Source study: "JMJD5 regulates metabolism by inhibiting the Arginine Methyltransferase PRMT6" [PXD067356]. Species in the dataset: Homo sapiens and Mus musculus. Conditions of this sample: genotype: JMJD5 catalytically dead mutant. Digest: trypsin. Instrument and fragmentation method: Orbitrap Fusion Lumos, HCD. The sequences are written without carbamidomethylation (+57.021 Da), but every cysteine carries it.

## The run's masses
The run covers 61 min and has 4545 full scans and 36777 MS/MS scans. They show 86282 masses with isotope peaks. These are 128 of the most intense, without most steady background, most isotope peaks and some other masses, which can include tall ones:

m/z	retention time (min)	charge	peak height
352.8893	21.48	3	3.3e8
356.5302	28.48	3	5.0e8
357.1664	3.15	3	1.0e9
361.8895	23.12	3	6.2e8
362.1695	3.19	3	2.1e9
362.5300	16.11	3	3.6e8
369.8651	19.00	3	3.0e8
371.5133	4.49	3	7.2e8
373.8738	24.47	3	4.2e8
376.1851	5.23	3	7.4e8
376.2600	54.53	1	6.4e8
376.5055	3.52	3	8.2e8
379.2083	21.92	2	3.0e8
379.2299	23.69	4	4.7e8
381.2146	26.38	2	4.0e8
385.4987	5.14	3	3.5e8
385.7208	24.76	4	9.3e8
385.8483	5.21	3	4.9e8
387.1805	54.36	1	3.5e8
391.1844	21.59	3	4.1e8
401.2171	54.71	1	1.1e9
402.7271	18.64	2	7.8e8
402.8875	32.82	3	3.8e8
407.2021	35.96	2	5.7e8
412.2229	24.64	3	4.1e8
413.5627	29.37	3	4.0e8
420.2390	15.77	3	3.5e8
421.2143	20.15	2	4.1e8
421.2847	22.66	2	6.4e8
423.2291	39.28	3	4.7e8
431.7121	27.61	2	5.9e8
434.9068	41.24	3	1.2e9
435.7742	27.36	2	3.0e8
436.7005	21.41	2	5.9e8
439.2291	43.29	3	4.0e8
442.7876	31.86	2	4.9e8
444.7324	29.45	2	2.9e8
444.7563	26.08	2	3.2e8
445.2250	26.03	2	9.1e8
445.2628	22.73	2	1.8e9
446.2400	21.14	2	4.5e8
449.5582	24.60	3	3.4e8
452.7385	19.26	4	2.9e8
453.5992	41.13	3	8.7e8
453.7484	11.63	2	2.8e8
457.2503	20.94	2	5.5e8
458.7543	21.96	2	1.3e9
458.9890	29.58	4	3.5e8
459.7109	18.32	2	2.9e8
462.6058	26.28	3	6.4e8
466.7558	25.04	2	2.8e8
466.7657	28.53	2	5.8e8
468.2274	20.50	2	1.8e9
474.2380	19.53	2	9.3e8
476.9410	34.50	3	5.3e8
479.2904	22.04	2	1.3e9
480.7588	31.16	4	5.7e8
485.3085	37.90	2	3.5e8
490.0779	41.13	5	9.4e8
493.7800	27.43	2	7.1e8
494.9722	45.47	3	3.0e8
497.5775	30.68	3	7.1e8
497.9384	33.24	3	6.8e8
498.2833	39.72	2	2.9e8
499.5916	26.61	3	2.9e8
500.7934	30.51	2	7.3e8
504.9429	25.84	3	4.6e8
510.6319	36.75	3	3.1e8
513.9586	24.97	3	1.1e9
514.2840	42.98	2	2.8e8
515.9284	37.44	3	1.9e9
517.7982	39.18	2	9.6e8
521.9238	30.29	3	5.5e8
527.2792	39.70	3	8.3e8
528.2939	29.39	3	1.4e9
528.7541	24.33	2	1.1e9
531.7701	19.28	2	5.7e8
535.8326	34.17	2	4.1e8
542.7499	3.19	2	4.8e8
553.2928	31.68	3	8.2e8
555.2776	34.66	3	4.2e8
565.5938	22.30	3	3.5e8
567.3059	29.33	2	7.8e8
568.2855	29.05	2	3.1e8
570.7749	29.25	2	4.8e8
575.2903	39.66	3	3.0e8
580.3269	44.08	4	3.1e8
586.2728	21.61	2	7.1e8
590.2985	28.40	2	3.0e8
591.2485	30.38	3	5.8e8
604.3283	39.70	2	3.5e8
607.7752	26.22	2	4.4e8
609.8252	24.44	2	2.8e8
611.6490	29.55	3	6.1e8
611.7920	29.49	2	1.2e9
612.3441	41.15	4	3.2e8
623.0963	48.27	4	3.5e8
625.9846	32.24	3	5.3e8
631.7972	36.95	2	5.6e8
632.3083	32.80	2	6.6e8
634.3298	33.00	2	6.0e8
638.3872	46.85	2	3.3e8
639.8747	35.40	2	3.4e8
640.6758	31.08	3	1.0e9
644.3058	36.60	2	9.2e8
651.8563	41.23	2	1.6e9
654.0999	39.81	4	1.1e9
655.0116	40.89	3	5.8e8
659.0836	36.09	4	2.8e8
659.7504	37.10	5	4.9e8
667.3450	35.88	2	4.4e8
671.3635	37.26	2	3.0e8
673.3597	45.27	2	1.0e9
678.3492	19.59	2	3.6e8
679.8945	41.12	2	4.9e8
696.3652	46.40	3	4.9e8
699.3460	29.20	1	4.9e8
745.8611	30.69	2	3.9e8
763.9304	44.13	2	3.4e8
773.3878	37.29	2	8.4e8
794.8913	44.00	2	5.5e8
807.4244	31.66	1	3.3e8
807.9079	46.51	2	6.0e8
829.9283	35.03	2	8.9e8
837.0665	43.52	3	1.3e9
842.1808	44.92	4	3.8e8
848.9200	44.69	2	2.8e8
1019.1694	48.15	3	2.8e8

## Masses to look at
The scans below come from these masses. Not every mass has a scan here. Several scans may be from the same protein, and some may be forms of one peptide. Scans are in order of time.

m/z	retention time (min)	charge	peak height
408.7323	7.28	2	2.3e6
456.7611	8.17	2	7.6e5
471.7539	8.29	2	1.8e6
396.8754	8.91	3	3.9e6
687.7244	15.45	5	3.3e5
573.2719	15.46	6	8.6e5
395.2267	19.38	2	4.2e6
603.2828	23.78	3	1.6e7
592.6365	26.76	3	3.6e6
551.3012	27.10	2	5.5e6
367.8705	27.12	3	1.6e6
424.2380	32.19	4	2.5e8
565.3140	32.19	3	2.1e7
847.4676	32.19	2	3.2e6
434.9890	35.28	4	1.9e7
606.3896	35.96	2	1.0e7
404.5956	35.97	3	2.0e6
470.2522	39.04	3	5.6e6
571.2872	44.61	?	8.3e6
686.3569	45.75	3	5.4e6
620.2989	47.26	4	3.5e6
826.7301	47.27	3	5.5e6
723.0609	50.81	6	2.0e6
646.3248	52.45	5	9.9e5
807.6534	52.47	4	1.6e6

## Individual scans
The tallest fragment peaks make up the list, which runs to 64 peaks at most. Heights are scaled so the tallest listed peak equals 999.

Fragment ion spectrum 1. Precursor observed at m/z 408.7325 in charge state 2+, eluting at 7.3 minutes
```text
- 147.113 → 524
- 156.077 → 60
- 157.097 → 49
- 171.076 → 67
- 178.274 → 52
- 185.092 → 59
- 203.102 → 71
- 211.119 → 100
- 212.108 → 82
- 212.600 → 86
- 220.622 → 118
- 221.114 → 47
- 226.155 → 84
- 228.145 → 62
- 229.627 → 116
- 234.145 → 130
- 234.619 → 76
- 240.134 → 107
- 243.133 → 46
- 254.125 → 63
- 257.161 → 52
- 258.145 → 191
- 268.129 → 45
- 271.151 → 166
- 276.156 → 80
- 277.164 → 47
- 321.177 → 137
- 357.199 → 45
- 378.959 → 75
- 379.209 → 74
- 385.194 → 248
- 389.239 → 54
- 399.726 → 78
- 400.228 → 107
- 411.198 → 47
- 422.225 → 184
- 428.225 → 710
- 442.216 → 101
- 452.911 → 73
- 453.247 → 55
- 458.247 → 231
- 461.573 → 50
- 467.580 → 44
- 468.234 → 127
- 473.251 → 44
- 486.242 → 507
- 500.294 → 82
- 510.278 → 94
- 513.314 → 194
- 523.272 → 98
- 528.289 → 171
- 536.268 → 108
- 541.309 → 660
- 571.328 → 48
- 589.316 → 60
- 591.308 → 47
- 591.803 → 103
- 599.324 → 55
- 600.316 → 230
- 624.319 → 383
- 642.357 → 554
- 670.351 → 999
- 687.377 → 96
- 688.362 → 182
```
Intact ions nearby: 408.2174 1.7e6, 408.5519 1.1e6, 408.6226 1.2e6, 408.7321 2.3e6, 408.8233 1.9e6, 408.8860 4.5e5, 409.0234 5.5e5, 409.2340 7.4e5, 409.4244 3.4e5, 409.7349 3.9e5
Annotation:
y1 147.113
y2 276.156
y3 389.239
y5 589.316
b2 228.145
b4 428.225
b5 541.309
b6 670.351
y2-18 258.145
b2-17 211.119
b4-17 411.198
a4 400.228
a5 513.314
a6 642.357
precursor-18(2+) 399.726
Call: ARAELEK
Confidence: 80%
Source protein: Kinesin-like protein KIF3A (KIF3A, Q9Y496) (or a close relative), if the peptide is right

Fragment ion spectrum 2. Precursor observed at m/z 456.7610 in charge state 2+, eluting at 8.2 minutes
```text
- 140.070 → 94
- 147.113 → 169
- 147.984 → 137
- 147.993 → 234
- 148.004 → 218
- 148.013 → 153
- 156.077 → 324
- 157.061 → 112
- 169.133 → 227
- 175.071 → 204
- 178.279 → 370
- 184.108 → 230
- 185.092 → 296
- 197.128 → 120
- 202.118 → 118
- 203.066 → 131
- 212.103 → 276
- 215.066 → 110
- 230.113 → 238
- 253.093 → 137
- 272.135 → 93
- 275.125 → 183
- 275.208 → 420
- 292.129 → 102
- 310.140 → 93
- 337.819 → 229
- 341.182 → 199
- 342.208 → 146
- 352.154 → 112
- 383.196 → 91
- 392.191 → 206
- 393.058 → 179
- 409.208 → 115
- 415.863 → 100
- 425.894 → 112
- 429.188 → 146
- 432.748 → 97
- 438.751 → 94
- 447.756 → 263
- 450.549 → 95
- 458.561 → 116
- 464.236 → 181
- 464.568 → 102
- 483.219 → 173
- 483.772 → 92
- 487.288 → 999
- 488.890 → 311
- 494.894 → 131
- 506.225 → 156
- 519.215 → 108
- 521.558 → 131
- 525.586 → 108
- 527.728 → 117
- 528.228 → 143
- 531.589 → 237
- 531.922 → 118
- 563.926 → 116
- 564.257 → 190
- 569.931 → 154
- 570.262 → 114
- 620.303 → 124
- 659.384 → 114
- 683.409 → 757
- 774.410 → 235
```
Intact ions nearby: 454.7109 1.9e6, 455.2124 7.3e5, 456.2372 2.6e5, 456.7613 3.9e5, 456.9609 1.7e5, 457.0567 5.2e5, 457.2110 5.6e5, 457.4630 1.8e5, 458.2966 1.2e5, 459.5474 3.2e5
Annotation:
y1 147.113
y2 275.208
y4 487.288
y6 683.409
y6(2+) 342.208
b2 230.113
b2-18 212.103
b3-17 310.140
b4-17 409.208
b6-18 620.303
a2 202.118
precursor-18(2+) 447.756
int PDK 341.182
Call: QTPVPDKK
Confidence: 95%
Source protein: Kinesin-like protein KIF3A (KIF3A, Q9Y496)

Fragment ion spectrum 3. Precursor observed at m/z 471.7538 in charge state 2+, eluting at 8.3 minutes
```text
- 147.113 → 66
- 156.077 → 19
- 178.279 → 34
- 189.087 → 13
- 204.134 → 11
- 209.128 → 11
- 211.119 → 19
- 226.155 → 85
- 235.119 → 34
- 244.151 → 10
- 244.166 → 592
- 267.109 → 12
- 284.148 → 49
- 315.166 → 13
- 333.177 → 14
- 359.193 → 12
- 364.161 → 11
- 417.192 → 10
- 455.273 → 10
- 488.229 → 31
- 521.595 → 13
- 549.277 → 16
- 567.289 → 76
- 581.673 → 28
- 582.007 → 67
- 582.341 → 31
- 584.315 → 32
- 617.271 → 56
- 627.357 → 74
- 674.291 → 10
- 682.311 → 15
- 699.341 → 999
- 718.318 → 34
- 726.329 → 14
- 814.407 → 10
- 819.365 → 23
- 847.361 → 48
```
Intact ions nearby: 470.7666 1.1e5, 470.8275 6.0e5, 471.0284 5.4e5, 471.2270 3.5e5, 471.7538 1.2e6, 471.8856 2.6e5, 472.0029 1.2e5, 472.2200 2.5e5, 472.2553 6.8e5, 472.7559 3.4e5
Annotation:
y1 147.113
y2 244.166
y3 359.193
b4 455.273
b5 584.315
b6 699.341
y2-18 226.155
b2-17 211.119
b5-17 567.289
b5-17(2+) 284.148
b6-17 682.311
Call: ARINEDPK
Confidence: 99%
Source protein: Kinesin-like protein KIF3A (KIF3A, Q9Y496)
Probable second peptide in the scan: MREAETEPHEGK (3+, m/z 471.89): y2 204.134, y3 333.177, b3 417.192, b4 488.229, b5 617.271, b6 718.318, b7 847.361

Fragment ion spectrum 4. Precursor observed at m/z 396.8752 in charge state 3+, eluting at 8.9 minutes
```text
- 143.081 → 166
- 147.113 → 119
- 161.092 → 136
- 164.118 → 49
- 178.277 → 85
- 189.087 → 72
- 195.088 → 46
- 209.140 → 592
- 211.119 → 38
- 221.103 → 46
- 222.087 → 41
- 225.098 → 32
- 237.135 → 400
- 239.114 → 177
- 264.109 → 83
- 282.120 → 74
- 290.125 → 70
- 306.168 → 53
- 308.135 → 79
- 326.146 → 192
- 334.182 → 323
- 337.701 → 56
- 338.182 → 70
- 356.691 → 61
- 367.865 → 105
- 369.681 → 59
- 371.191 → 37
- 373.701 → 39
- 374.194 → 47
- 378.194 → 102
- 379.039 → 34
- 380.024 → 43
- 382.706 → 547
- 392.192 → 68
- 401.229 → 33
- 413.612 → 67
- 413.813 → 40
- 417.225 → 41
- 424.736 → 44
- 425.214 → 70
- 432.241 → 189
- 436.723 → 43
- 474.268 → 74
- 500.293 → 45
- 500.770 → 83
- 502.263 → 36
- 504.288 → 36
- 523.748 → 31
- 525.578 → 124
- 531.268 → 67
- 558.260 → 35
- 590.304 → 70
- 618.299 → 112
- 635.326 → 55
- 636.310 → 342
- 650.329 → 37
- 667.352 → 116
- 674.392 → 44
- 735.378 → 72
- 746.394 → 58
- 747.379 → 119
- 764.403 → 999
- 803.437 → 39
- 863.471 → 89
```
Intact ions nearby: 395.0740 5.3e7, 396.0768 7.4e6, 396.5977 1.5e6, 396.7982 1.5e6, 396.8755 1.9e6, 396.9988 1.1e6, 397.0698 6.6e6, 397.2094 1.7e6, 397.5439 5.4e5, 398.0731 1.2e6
Annotation:
y1 147.113
y4 504.288
y5 667.352
y5(2+) 334.182
y6 764.403
y6(2+) 382.706
y7 863.471
y7(2+) 432.241
y8(2+) 500.770
y9(3+) 367.865
b2 189.087
b3 326.146
b4 425.214
y5-17 650.329
y6-18 746.394
y6-17 747.379
y6-18(2+) 373.701
y6-17(2+) 374.194
b3-18 308.135
a2 161.092
int HV-28 209.140
int TH-28 211.119
int TH-18 221.103
int HV 237.135
int TH 239.114
int THV 338.182
int PYR 417.225
int PYRN 531.268
int PYRNS 618.299
Call: STHVPYRNSK
Confidence: 99%
Source protein: Kinesin-like protein KIF3A (KIF3A, Q9Y496)

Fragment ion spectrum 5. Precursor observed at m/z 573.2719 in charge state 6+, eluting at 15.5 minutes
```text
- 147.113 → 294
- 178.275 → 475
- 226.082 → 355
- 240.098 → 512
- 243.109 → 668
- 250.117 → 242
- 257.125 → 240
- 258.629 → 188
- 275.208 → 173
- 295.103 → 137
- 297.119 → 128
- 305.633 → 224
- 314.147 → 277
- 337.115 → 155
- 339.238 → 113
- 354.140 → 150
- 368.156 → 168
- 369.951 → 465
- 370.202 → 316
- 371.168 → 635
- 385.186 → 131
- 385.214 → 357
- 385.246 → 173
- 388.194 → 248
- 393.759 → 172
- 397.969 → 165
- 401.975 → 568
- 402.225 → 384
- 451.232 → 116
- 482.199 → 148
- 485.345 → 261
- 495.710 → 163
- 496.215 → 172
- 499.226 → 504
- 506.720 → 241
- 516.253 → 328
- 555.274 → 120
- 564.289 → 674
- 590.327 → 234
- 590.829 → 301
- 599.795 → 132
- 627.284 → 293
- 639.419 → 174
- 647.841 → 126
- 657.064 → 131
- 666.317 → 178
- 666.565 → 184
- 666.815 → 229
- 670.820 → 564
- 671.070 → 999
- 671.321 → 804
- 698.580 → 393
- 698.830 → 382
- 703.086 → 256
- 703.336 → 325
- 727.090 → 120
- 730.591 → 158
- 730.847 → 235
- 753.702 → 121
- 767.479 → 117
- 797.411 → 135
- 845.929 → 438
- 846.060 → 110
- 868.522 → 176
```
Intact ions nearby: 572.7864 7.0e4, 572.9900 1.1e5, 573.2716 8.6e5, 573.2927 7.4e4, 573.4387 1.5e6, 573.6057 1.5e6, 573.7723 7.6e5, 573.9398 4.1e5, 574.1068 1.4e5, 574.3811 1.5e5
Annotation:
y1 147.113
y2 275.208
y4 485.345
y6 639.419
y7 767.479
y8 868.522
y11(2+) 590.327
y12(2+) 647.841
y16(2+) 845.929
y16(3+) 564.289
b2 243.109
b3 371.168
b4 499.226
b5 627.284
b2-17 226.082
b3-17 354.140
b4-17 482.199
int QQG 314.147
int PLK 339.238
int QQQ 385.186
y11(2+)+i 590.829
Call: NQQQQQGNNHTNGTGHPGNQDSSHTQGPPLKK
Confidence: 90%
Source protein: Cyclin-dependent kinase 8 (CDK8, P49336)

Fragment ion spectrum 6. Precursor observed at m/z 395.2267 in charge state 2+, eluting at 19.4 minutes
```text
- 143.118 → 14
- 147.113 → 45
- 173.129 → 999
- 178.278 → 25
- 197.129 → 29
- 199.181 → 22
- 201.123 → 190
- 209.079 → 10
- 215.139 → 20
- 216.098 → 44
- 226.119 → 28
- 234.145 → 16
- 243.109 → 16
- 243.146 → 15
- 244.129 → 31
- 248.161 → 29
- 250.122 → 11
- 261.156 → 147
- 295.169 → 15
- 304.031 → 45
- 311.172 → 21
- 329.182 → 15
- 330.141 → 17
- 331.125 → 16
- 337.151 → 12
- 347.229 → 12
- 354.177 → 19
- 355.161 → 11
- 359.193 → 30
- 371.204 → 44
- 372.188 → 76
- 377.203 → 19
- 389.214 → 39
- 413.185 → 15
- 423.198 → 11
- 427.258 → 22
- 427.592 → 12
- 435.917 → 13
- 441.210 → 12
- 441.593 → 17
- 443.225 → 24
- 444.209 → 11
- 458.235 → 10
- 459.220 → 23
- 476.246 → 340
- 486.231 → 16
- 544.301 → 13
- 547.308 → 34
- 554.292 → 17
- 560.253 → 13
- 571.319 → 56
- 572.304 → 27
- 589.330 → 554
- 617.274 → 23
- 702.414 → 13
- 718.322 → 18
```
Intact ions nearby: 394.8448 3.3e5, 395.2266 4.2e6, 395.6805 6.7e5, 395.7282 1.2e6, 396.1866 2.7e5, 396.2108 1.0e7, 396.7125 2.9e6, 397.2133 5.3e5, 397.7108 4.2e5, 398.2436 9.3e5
Annotation:
y1 147.113
y2 261.156
y3 389.214
y4 476.246
y5 589.330
y5(2+) 295.169
y6 702.414
b2 201.123
y2-18 243.146
y2-17 244.129
y3-18 371.204
y3-17 372.188
y4-18 458.235
y4-17 459.220
y5-18 571.319
y5-17 572.304
a2 173.129
int SQ 216.098
int QN 243.109
int LSQ-18 311.172
int LSQ 329.182
int SQN 330.141
int LSQN 443.225
Call: SLLSQNK
Confidence: 99%
Source protein: E3 ubiquitin-protein ligase listerin (LTN1, O94822)

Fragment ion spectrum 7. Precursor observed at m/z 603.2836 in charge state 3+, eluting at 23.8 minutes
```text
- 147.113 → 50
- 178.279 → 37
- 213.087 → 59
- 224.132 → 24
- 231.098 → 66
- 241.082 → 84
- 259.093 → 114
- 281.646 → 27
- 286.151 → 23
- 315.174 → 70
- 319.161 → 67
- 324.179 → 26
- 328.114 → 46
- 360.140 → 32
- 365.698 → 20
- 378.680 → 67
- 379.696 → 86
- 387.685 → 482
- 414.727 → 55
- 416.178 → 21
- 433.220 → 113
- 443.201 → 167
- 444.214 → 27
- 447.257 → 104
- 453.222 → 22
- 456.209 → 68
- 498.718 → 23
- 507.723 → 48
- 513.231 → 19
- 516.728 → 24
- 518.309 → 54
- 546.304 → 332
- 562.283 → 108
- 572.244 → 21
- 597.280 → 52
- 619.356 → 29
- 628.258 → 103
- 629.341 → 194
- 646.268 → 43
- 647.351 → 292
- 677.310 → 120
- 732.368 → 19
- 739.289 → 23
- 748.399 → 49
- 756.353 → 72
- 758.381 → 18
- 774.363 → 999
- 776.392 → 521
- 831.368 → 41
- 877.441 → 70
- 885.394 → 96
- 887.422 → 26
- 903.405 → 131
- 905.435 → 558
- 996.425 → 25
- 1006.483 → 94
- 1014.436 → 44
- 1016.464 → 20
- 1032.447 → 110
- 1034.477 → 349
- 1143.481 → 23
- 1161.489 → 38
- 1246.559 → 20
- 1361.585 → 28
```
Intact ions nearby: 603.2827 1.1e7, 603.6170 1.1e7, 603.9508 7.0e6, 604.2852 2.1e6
Annotation:
y1 147.113
y3 319.161
y4 447.257
y4(2+) 224.132
y5 562.283
y5(2+) 281.646
y6 677.310
y7 774.363
y7(2+) 387.685
y8 903.405
y9 1032.447
y9(2+) 516.728
y10 1161.489
b2 286.151
b3 433.220
b4 546.304
b5 647.351
b5(2+) 324.179
b6 776.392
b7 905.435
b7(2+) 453.222
b8 1034.477
b10 1246.559
b11 1361.585
b14(2+) 831.368
y7-18 756.353
y7-18(2+) 378.680
y8-18 885.394
y8-18(2+) 443.201
y9-18 1014.436
y9-18(2+) 507.723
y10-18 1143.481
y10-18(2+) 572.244
b5-18 629.341
b5-18(2+) 315.174
b6-18 758.381
b6-18(2+) 379.696
b7-18 887.422
b7-18(2+) 444.214
b8-18 1016.464
a4 518.309
a5 619.356
a6 748.399
a7 877.441
a8 1006.483
precursor-18(3+) 597.280
int PD 213.087
int TE 231.098
int EE-18 241.082
int EE 259.093
int PDD 328.114
int TEE 360.140
int DDKG 416.178
int PDDK 456.209
int PDDKG 513.231
int PDDKGD 628.258
Call: REFLTEEEPDDKGDK
Confidence: 99%
Source protein: Cyclin-dependent kinase 8 (CDK8, P49336)

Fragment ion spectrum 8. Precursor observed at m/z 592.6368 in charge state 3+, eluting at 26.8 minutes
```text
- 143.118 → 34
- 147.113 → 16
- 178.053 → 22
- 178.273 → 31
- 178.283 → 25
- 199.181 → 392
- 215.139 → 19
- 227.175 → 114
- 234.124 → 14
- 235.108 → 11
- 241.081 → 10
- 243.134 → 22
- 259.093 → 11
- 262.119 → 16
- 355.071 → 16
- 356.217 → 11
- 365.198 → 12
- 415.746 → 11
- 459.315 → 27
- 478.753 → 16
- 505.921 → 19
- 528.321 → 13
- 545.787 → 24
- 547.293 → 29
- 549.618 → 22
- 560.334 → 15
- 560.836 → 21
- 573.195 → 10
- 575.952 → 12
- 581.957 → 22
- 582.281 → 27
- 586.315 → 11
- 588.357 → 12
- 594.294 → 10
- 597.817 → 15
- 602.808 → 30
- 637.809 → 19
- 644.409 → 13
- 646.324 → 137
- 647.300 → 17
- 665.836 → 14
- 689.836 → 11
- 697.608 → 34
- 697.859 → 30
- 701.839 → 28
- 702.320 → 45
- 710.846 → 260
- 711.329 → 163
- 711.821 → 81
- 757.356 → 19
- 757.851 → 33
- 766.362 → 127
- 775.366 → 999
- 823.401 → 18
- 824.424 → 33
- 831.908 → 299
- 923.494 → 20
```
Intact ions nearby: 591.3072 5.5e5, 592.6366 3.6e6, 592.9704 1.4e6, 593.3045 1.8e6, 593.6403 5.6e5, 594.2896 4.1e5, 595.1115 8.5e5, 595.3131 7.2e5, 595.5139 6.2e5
Annotation:
y1 147.113
y3 459.315
y4 588.357
y6(2+) 415.746
y8(2+) 545.787
y9(2+) 602.808
y10(2+) 646.324
y11(2+) 710.846
y12(2+) 775.366
y13(2+) 831.908
b2 227.175
b3 356.217
y9-17(2+) 594.294
y10-17(2+) 637.809
y11-18(2+) 701.839
y12-18(2+) 766.362
y13-17(2+) 823.401
a2 199.181
int LE-28 215.139
int EE-18 241.081
int LE 243.134
int EE 259.093
Call: LLEESNMELEERRK
Confidence: 99%
Source protein: Kinesin-like protein KIF3A (KIF3A, Q9Y496)

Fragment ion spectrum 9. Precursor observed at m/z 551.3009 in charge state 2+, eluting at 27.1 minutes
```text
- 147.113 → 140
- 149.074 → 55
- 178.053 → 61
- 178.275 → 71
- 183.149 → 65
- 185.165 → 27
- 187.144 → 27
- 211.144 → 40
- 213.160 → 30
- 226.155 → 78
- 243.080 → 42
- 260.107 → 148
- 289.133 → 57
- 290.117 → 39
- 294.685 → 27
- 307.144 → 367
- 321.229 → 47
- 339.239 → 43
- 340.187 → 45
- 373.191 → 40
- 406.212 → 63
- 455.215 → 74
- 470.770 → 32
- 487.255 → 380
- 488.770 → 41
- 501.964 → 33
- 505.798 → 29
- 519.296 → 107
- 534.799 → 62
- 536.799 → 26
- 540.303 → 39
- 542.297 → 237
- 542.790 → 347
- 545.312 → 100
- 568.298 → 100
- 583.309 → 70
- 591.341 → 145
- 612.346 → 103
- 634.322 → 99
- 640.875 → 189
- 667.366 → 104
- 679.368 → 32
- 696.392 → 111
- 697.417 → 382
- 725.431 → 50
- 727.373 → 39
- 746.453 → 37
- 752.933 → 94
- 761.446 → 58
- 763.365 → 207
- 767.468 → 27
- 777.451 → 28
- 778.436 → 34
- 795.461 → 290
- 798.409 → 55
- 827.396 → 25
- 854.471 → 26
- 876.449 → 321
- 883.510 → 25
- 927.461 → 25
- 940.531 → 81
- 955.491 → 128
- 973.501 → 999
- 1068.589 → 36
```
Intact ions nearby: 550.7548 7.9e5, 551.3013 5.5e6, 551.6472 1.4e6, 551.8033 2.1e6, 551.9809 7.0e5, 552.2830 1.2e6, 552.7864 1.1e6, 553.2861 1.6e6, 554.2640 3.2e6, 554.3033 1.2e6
Annotation:
y1 147.113
y2 307.144
y3 406.212
y4 519.296
y5 634.322
y6 763.365
y7 876.449
y8 973.501
y8(2+) 487.255
b2 226.155
b3 339.239
b5 583.309
b6 696.392
b7 795.461
b8 955.491
y2-18 289.133
y2-17 290.117
b3-18 321.229
b6-17 679.368
b6-17(2+) 340.187
b7-18 777.451
b7-17 778.436
a7 767.468
precursor-18(2+) 542.297
precursor-17(2+) 542.790
int PL-28 183.149
int LV-28 185.165
int PL 211.144
int LV 213.160
int PLED 455.215
int PLEDL 568.298
int PLEDLV 667.366
Call: KPLEDLVCK
Confidence: 99%
Source protein: E3 ubiquitin-protein ligase listerin (LTN1, O94822)
Probable second peptide in the scan: MQIVLQGHATRVTAK (3+, m/z 551.65): b2 260.107, b3 373.191, y7 746.453, y8 883.510, y9 940.531, y10 1068.589

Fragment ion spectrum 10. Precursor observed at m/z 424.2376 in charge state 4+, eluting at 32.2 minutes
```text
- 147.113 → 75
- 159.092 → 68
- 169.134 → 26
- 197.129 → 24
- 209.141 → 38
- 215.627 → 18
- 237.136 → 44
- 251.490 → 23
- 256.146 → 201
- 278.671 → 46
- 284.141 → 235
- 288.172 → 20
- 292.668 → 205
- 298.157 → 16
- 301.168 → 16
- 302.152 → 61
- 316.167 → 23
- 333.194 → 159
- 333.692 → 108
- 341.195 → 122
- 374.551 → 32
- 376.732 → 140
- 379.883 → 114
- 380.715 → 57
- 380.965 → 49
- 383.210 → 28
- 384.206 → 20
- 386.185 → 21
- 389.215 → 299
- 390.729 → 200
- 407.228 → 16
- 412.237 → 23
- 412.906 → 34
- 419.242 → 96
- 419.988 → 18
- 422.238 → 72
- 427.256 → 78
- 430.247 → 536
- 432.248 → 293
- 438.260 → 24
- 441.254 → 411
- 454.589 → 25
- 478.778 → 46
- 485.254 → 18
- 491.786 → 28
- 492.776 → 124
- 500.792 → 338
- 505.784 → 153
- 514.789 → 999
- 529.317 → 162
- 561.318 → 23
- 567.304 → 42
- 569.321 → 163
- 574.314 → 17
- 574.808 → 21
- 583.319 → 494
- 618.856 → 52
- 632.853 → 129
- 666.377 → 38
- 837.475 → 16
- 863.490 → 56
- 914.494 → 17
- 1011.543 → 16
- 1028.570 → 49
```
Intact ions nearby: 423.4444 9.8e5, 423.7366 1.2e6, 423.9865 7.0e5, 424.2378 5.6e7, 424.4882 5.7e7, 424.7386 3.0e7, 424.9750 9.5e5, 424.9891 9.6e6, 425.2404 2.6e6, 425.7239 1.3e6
Annotation:
y1 147.113
y2 333.194
y3 430.247
y3(2+) 215.627
y4 529.317
y5 666.377
y5(2+) 333.692
y6(2+) 407.228
y7 914.494
b5(2+) 292.668
b6(2+) 341.195
b7(2+) 390.729
b8(2+) 441.254
b9 1028.570
b9(2+) 514.789
b10(2+) 583.319
b10(3+) 389.215
b11(2+) 632.853
b11(3+) 422.238
b12(3+) 454.589
y2-17 316.167
y3-18 412.237
b4-17 438.260
b5-17 567.304
b8-18 863.490
b8-18(2+) 432.248
b9-17 1011.543
b9-18(2+) 505.784
b10-18(2+) 574.314
b10-17(2+) 574.808
precursor-17(4+) 419.988
int PV-28 169.134
int PV 197.129
int HV-28 209.141
int HV 237.136
int PW-28 256.146
int PW 284.141
int VPW 383.210
int FHV 384.206
int TFH 386.185
int VTFH 485.254
imm(W) 159.092
Call: RRAAEPVTFHVPWK
Confidence: 99%
Source protein: Uncharacterized protein C9orf40 (C9orf40, Q8IXQ3)

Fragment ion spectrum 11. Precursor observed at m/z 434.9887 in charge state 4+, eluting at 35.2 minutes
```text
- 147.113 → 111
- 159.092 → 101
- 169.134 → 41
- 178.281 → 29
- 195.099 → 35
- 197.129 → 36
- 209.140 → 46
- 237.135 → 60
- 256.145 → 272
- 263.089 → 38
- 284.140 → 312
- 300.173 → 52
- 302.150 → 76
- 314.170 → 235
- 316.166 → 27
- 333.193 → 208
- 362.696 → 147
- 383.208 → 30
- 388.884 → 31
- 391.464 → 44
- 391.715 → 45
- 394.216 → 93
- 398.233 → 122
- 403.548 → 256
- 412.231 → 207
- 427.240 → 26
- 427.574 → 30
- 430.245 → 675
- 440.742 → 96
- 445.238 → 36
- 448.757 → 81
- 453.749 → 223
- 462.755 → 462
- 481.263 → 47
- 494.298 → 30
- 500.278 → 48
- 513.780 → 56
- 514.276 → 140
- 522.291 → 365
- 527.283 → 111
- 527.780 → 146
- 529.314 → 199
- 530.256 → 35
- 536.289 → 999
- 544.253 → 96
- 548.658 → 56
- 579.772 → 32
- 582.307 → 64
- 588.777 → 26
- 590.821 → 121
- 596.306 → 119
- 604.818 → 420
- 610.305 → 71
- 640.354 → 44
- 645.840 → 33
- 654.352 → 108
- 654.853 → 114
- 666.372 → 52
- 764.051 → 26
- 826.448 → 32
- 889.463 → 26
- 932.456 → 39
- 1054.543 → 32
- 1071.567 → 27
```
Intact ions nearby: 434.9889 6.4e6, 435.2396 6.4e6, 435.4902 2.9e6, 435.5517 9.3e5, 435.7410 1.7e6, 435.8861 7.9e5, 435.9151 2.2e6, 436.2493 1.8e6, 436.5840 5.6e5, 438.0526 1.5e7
Annotation:
y1 147.113
y2 333.193
y3 430.245
y4 529.314
y5 666.372
b5(2+) 314.170
b6(2+) 362.696
b7(2+) 412.231
b8(2+) 462.755
b9 1071.567
b9(2+) 536.289
b10(2+) 604.818
b10(3+) 403.548
b11(2+) 654.352
y2-17 316.166
b4-17 481.263
b5-17 610.305
b8-18(2+) 453.749
b9-17 1054.543
b9-18(2+) 527.283
b9-17(2+) 527.780
b10-17(2+) 596.306
b11-17(2+) 645.840
int PV-28 169.134
int PV 197.129
int HV-28 209.140
int HV 237.135
int PW-28 256.145
int PW 284.140
int VPW 383.208
int PVTFH 582.307
imm(W) 159.092
b11(2+)+i 654.853
Call: [Carbamyl]-RRAAEPVTFHVPWK
Confidence: 40%
Source protein: Uncharacterized protein C9orf40 (C9orf40, Q8IXQ3), if the peptide is right

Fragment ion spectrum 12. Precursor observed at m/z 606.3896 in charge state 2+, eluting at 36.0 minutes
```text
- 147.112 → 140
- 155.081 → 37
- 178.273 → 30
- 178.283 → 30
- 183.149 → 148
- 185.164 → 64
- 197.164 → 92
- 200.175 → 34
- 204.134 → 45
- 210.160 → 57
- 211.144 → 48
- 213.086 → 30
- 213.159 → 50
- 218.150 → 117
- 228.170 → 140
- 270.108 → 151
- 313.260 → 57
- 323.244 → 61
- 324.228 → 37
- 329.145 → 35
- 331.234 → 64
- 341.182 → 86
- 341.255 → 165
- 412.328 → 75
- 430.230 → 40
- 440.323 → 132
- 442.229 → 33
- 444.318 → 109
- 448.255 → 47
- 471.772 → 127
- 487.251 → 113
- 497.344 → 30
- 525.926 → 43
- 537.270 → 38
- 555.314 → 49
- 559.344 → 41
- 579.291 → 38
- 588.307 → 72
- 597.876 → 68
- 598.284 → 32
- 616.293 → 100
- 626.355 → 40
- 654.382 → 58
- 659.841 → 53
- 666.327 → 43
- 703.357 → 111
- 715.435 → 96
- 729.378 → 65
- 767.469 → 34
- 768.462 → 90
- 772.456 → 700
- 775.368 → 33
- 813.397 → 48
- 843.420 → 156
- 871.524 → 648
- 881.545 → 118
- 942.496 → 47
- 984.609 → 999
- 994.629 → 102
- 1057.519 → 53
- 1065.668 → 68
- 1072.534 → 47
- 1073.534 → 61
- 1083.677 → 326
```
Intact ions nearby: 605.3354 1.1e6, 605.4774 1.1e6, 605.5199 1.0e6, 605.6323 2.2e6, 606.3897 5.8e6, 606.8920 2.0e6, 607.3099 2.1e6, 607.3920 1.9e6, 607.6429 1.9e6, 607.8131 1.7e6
Annotation:
y1 147.112
y2 218.150
y3 331.234
y4 444.318
y5 559.344
y7 715.435
y8 772.456
y9 871.524
y10 984.609
y11 1083.677
b2 228.170
b3 341.255
b4 440.323
b5 497.344
b8 768.462
b9 881.545
b10 994.629
b11 1065.668
b2-18 210.160
b2-17 211.144
b3-18 323.244
b3-17 324.228
a2 200.175
a3 313.260
a4 412.328
precursor-17(2+) 597.876
int VI-28 185.164
int VI 213.159
int GGVD 329.145
Call: KVIVGGVDLLAK
Confidence: 99%
Source protein: Kinesin-like protein KIF3A (KIF3A, Q9Y496)

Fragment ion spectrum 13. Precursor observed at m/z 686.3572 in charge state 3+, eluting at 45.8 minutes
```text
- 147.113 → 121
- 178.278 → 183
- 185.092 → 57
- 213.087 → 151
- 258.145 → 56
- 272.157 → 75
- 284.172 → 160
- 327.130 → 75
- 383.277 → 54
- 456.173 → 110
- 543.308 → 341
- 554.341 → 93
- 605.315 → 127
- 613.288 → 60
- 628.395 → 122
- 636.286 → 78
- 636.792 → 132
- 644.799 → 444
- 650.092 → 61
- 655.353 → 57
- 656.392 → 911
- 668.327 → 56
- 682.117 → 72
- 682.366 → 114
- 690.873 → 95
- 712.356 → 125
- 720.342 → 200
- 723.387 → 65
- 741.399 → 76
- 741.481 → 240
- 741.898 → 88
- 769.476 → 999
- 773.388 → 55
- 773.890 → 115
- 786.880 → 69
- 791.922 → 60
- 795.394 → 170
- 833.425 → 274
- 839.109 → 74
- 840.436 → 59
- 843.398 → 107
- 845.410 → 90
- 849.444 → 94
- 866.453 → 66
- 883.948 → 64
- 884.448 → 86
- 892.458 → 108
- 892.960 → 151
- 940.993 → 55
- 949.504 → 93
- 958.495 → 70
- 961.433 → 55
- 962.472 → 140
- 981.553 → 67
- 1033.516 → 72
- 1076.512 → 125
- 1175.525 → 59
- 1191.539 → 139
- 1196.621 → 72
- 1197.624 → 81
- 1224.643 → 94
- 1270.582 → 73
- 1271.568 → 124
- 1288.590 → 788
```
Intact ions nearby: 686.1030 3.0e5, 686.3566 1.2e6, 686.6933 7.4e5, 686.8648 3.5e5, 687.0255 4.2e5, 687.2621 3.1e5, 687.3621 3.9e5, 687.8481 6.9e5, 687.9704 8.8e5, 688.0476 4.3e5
Annotation:
y1 147.113
y5 605.315
y6 720.342
y7 833.425
y8 962.472
y9 1076.512
y10 1191.539
y11 1288.590
y11(2+) 644.799
b3 383.277
b4 543.308
b4(2+) 272.157
b5 656.392
b6 769.476
b8 981.553
b10 1224.643
y2-18 258.145
y11-18 1270.582
y11-17 1271.568
y11-17(2+) 636.286
a5 628.395
a6 741.481
int PD-28 185.092
int PD 213.087
int PDN 327.130
int PDNE 456.173
Call: RLLCLLPDNELDSLEEK
Confidence: 99%
Source protein: E3 ubiquitin-protein ligase listerin (LTN1, O94822)

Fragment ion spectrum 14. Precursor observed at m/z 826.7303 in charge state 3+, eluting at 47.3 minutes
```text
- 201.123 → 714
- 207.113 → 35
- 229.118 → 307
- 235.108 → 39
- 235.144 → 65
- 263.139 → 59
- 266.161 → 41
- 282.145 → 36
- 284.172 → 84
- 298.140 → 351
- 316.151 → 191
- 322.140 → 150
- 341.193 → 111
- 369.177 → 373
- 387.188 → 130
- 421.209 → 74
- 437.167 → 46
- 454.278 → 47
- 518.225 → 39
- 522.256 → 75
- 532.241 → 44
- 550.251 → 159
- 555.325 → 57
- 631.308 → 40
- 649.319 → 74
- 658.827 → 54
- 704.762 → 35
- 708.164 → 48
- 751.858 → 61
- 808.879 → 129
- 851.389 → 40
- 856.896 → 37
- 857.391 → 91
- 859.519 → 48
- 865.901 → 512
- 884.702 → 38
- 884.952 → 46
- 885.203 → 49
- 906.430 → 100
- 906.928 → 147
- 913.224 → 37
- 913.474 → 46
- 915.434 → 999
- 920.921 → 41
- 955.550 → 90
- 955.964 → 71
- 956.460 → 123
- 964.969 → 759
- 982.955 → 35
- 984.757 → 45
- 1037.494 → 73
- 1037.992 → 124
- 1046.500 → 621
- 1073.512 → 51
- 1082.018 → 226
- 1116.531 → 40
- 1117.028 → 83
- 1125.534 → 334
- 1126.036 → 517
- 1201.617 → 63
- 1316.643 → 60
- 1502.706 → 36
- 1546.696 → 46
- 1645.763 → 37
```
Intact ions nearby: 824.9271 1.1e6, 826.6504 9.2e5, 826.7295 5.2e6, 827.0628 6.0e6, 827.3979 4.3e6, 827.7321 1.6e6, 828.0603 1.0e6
Annotation:
y2 284.172
y3 341.193
y4 454.278
y5 555.325
y8 955.550
y10 1201.617
y11 1316.643
y11(2+) 658.827
y13 1502.706
y13(2+) 751.858
y14(2+) 808.879
y15(2+) 865.901
y16(2+) 915.434
y17(2+) 964.969
y18(2+) 1046.500
y19(2+) 1082.018
y20(2+) 1125.534
b2 229.118
b3 316.151
b4 387.188
b5 550.251
b6 649.319
y2-18 266.161
y15-18(2+) 856.896
y15-17(2+) 857.391
y16-18(2+) 906.430
y16-17(2+) 906.928
y17-18(2+) 955.964
y17-17(2+) 956.460
y18-18(2+) 1037.494
y18-17(2+) 1037.992
y19-17(2+) 1073.512
y20-18(2+) 1116.531
y20-17(2+) 1117.028
b3-18 298.140
b4-18 369.177
b5-18 532.241
b6-18 631.308
a2 201.123
a5 522.256
int AY-28 207.113
int AY 235.108
int YV-28 235.144
int YV 263.139
int SAY 322.140
int SAYV 421.209
y20(2+)+i 1126.036
Call: DLSAYVVNNADDMDRIMTLGHK
Confidence: 99%
Source protein: Kinesin-like protein KIF3A (KIF3A, Q9Y496)

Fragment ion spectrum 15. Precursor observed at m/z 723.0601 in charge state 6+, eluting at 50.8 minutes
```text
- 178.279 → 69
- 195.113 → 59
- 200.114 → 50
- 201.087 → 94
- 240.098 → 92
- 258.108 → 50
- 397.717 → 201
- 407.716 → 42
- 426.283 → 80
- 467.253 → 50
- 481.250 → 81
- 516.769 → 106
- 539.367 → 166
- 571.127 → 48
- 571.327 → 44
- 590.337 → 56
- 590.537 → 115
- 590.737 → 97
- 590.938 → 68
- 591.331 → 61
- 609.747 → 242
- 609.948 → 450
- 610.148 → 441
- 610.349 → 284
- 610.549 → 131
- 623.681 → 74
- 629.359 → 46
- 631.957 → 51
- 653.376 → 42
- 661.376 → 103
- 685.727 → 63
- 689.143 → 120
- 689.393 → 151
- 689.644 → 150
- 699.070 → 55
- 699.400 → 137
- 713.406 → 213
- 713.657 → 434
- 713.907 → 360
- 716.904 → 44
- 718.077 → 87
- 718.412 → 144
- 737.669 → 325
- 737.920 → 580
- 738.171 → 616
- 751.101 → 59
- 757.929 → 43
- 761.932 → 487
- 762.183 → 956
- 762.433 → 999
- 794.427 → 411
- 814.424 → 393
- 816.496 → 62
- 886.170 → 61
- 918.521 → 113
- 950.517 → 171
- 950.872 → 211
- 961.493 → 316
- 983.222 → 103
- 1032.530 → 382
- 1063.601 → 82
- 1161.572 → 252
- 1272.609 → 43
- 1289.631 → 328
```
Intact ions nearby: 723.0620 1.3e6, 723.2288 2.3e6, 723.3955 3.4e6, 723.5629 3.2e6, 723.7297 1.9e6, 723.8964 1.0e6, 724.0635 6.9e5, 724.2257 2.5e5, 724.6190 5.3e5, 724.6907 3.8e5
Annotation:
y6 794.427
y6(2+) 397.717
y8 950.517
y9 1063.601
y13(2+) 716.904
y24(3+) 886.170
y25(3+) 918.521
y26(3+) 950.872
y27(3+) 983.222
b1 200.114
b3 426.283
b4 539.367
b5 699.400
b6 814.424
b6(2+) 407.716
b7 961.493
b7(2+) 481.250
b8 1032.530
b8(2+) 516.769
b9 1161.572
b10 1289.631
y8-17(2+) 467.253
b10-17 1272.609
int PPPLW 591.331
Call: [Carbamyl]-RLLLCDFAEQPPPPPLWIRPPGVAHAGQLLGVPEQHRK
Confidence: 30%
Source protein: Uncharacterized protein C9orf40 (C9orf40, Q8IXQ3), if the peptide is right

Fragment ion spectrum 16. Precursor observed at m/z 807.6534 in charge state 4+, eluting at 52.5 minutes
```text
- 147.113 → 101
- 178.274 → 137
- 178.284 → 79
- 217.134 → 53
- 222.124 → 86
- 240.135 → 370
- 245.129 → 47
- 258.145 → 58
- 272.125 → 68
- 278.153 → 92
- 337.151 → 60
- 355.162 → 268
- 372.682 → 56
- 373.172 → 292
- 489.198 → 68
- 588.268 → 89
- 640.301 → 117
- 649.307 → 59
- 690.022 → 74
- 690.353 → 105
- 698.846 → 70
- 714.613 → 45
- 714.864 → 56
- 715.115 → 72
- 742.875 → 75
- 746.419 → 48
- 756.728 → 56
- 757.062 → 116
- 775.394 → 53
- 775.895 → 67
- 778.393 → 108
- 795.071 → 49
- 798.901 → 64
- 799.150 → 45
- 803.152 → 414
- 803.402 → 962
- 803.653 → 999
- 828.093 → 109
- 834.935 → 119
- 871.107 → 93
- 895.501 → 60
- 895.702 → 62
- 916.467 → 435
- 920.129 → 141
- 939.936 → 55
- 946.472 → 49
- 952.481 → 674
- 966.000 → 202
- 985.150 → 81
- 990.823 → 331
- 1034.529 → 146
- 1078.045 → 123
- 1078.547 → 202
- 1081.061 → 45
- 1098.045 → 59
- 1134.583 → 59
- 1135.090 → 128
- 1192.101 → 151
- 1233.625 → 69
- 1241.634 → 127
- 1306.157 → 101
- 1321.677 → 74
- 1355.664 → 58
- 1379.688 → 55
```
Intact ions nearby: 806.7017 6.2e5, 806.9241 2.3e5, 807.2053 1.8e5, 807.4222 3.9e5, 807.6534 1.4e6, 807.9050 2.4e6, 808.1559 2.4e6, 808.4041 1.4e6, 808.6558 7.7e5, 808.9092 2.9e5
Annotation:
y1 147.113
y2 278.153
y11 1321.677
y12(2+) 742.875
y13(2+) 778.393
y14(2+) 834.935
y15(2+) 916.467
y16(2+) 966.000
y17(2+) 1034.529
y17(3+) 690.022
y18(2+) 1078.045
y19(2+) 1134.583
y19(3+) 756.728
y20(2+) 1192.101
y20(3+) 795.071
y21(2+) 1241.634
y21(3+) 828.093
y22(2+) 1306.157
y22(3+) 871.107
y23(2+) 1379.688
y23(3+) 920.129
y24(3+) 952.481
y24(4+) 714.613
y25(3+) 990.823
y26(4+) 775.394
b2 258.145
b3 373.172
b11(2+) 649.307
b12(2+) 698.846
b2-18 240.135
b3-18 355.162
b11-18(2+) 640.301
precursor-18(4+) 803.152
precursor-17(4+) 803.402
int PF-28 217.134
int PF 245.129
int DPFE 489.198
int PFEVD 588.268
y17(3+)+i 690.353
y24(4+)+i 714.864
y24(4+)+2i 715.115
y19(3+)+i 757.062
precursor-17(4+)+i 803.653
y18(2+)+i 1078.547
y19(2+)+i 1135.090
Call: EKDPFEVDLSHVYLAYTEESLRQSLMK
Confidence: 99%
Source protein: Kinesin-like protein KIF3A (KIF3A, Q9Y496)

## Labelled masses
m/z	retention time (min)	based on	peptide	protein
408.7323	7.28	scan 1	ARAELEK (uncertain)	KIF3A (or a close relative), if the peptide is right
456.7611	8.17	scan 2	QTPVPDKK	KIF3A
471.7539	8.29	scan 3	ARINEDPK	KIF3A
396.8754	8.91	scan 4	STHVPYRNSK	KIF3A
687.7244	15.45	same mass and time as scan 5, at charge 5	NQQQQQGNNHTNGTGHPGNQDSSHTQGPPLKK	CDK8
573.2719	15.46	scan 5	NQQQQQGNNHTNGTGHPGNQDSSHTQGPPLKK	CDK8
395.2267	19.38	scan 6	SLLSQNK	LTN1
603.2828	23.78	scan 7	REFLTEEEPDDKGDK	CDK8
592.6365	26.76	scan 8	LLEESNMELEERRK	KIF3A
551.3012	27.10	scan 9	KPLEDLVCK	LTN1
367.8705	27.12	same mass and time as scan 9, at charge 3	KPLEDLVCK	LTN1
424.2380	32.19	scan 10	RRAAEPVTFHVPWK	C9orf40
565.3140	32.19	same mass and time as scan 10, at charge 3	RRAAEPVTFHVPWK	C9orf40
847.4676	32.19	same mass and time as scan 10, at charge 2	RRAAEPVTFHVPWK	C9orf40
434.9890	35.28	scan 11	[Carbamyl]-RRAAEPVTFHVPWK (only a guess)	C9orf40, if the peptide is right
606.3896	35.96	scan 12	KVIVGGVDLLAK	KIF3A
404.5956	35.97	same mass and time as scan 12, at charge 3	KVIVGGVDLLAK	KIF3A
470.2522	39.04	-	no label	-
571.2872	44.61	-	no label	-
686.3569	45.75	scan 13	RLLCLLPDNELDSLEEK	LTN1
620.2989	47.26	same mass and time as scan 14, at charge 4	DLSAYVVNNADDMDRIMTLGHK	KIF3A
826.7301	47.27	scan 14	DLSAYVVNNADDMDRIMTLGHK	KIF3A
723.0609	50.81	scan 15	[Carbamyl]-RLLLCDFAEQPPPPPLWIRPPGVAHAGQLLGVPEQHRK (only a guess)	C9orf40, if the peptide is right
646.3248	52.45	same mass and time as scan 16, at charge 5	EKDPFEVDLSHVYLAYTEESLRQSLMK	KIF3A
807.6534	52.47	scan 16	EKDPFEVDLSHVYLAYTEESLRQSLMK	KIF3A

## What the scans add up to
- Scans 2, 3, 4, 8, 12, 14 and 16: 7 peptides of Kinesin-like protein KIF3A (KIF3A, Q9Y496). These scans cover residues 183-204, 292-301, 349-356, 478-489, 496-509 and 632-666 of its 699 residues. Scan 1 may belong here too.
- Scans 5 and 7: 2 peptides of Cyclin-dependent kinase 8 (CDK8, P49336). These scans cover residues 356-370 and 372-403 of its 464 residues.
- Scans 6, 9 and 13: 3 peptides of E3 ubiquitin-protein ligase listerin (LTN1, O94822). These scans cover residues 234-250, 253-259 and 588-596 of its 1766 residues.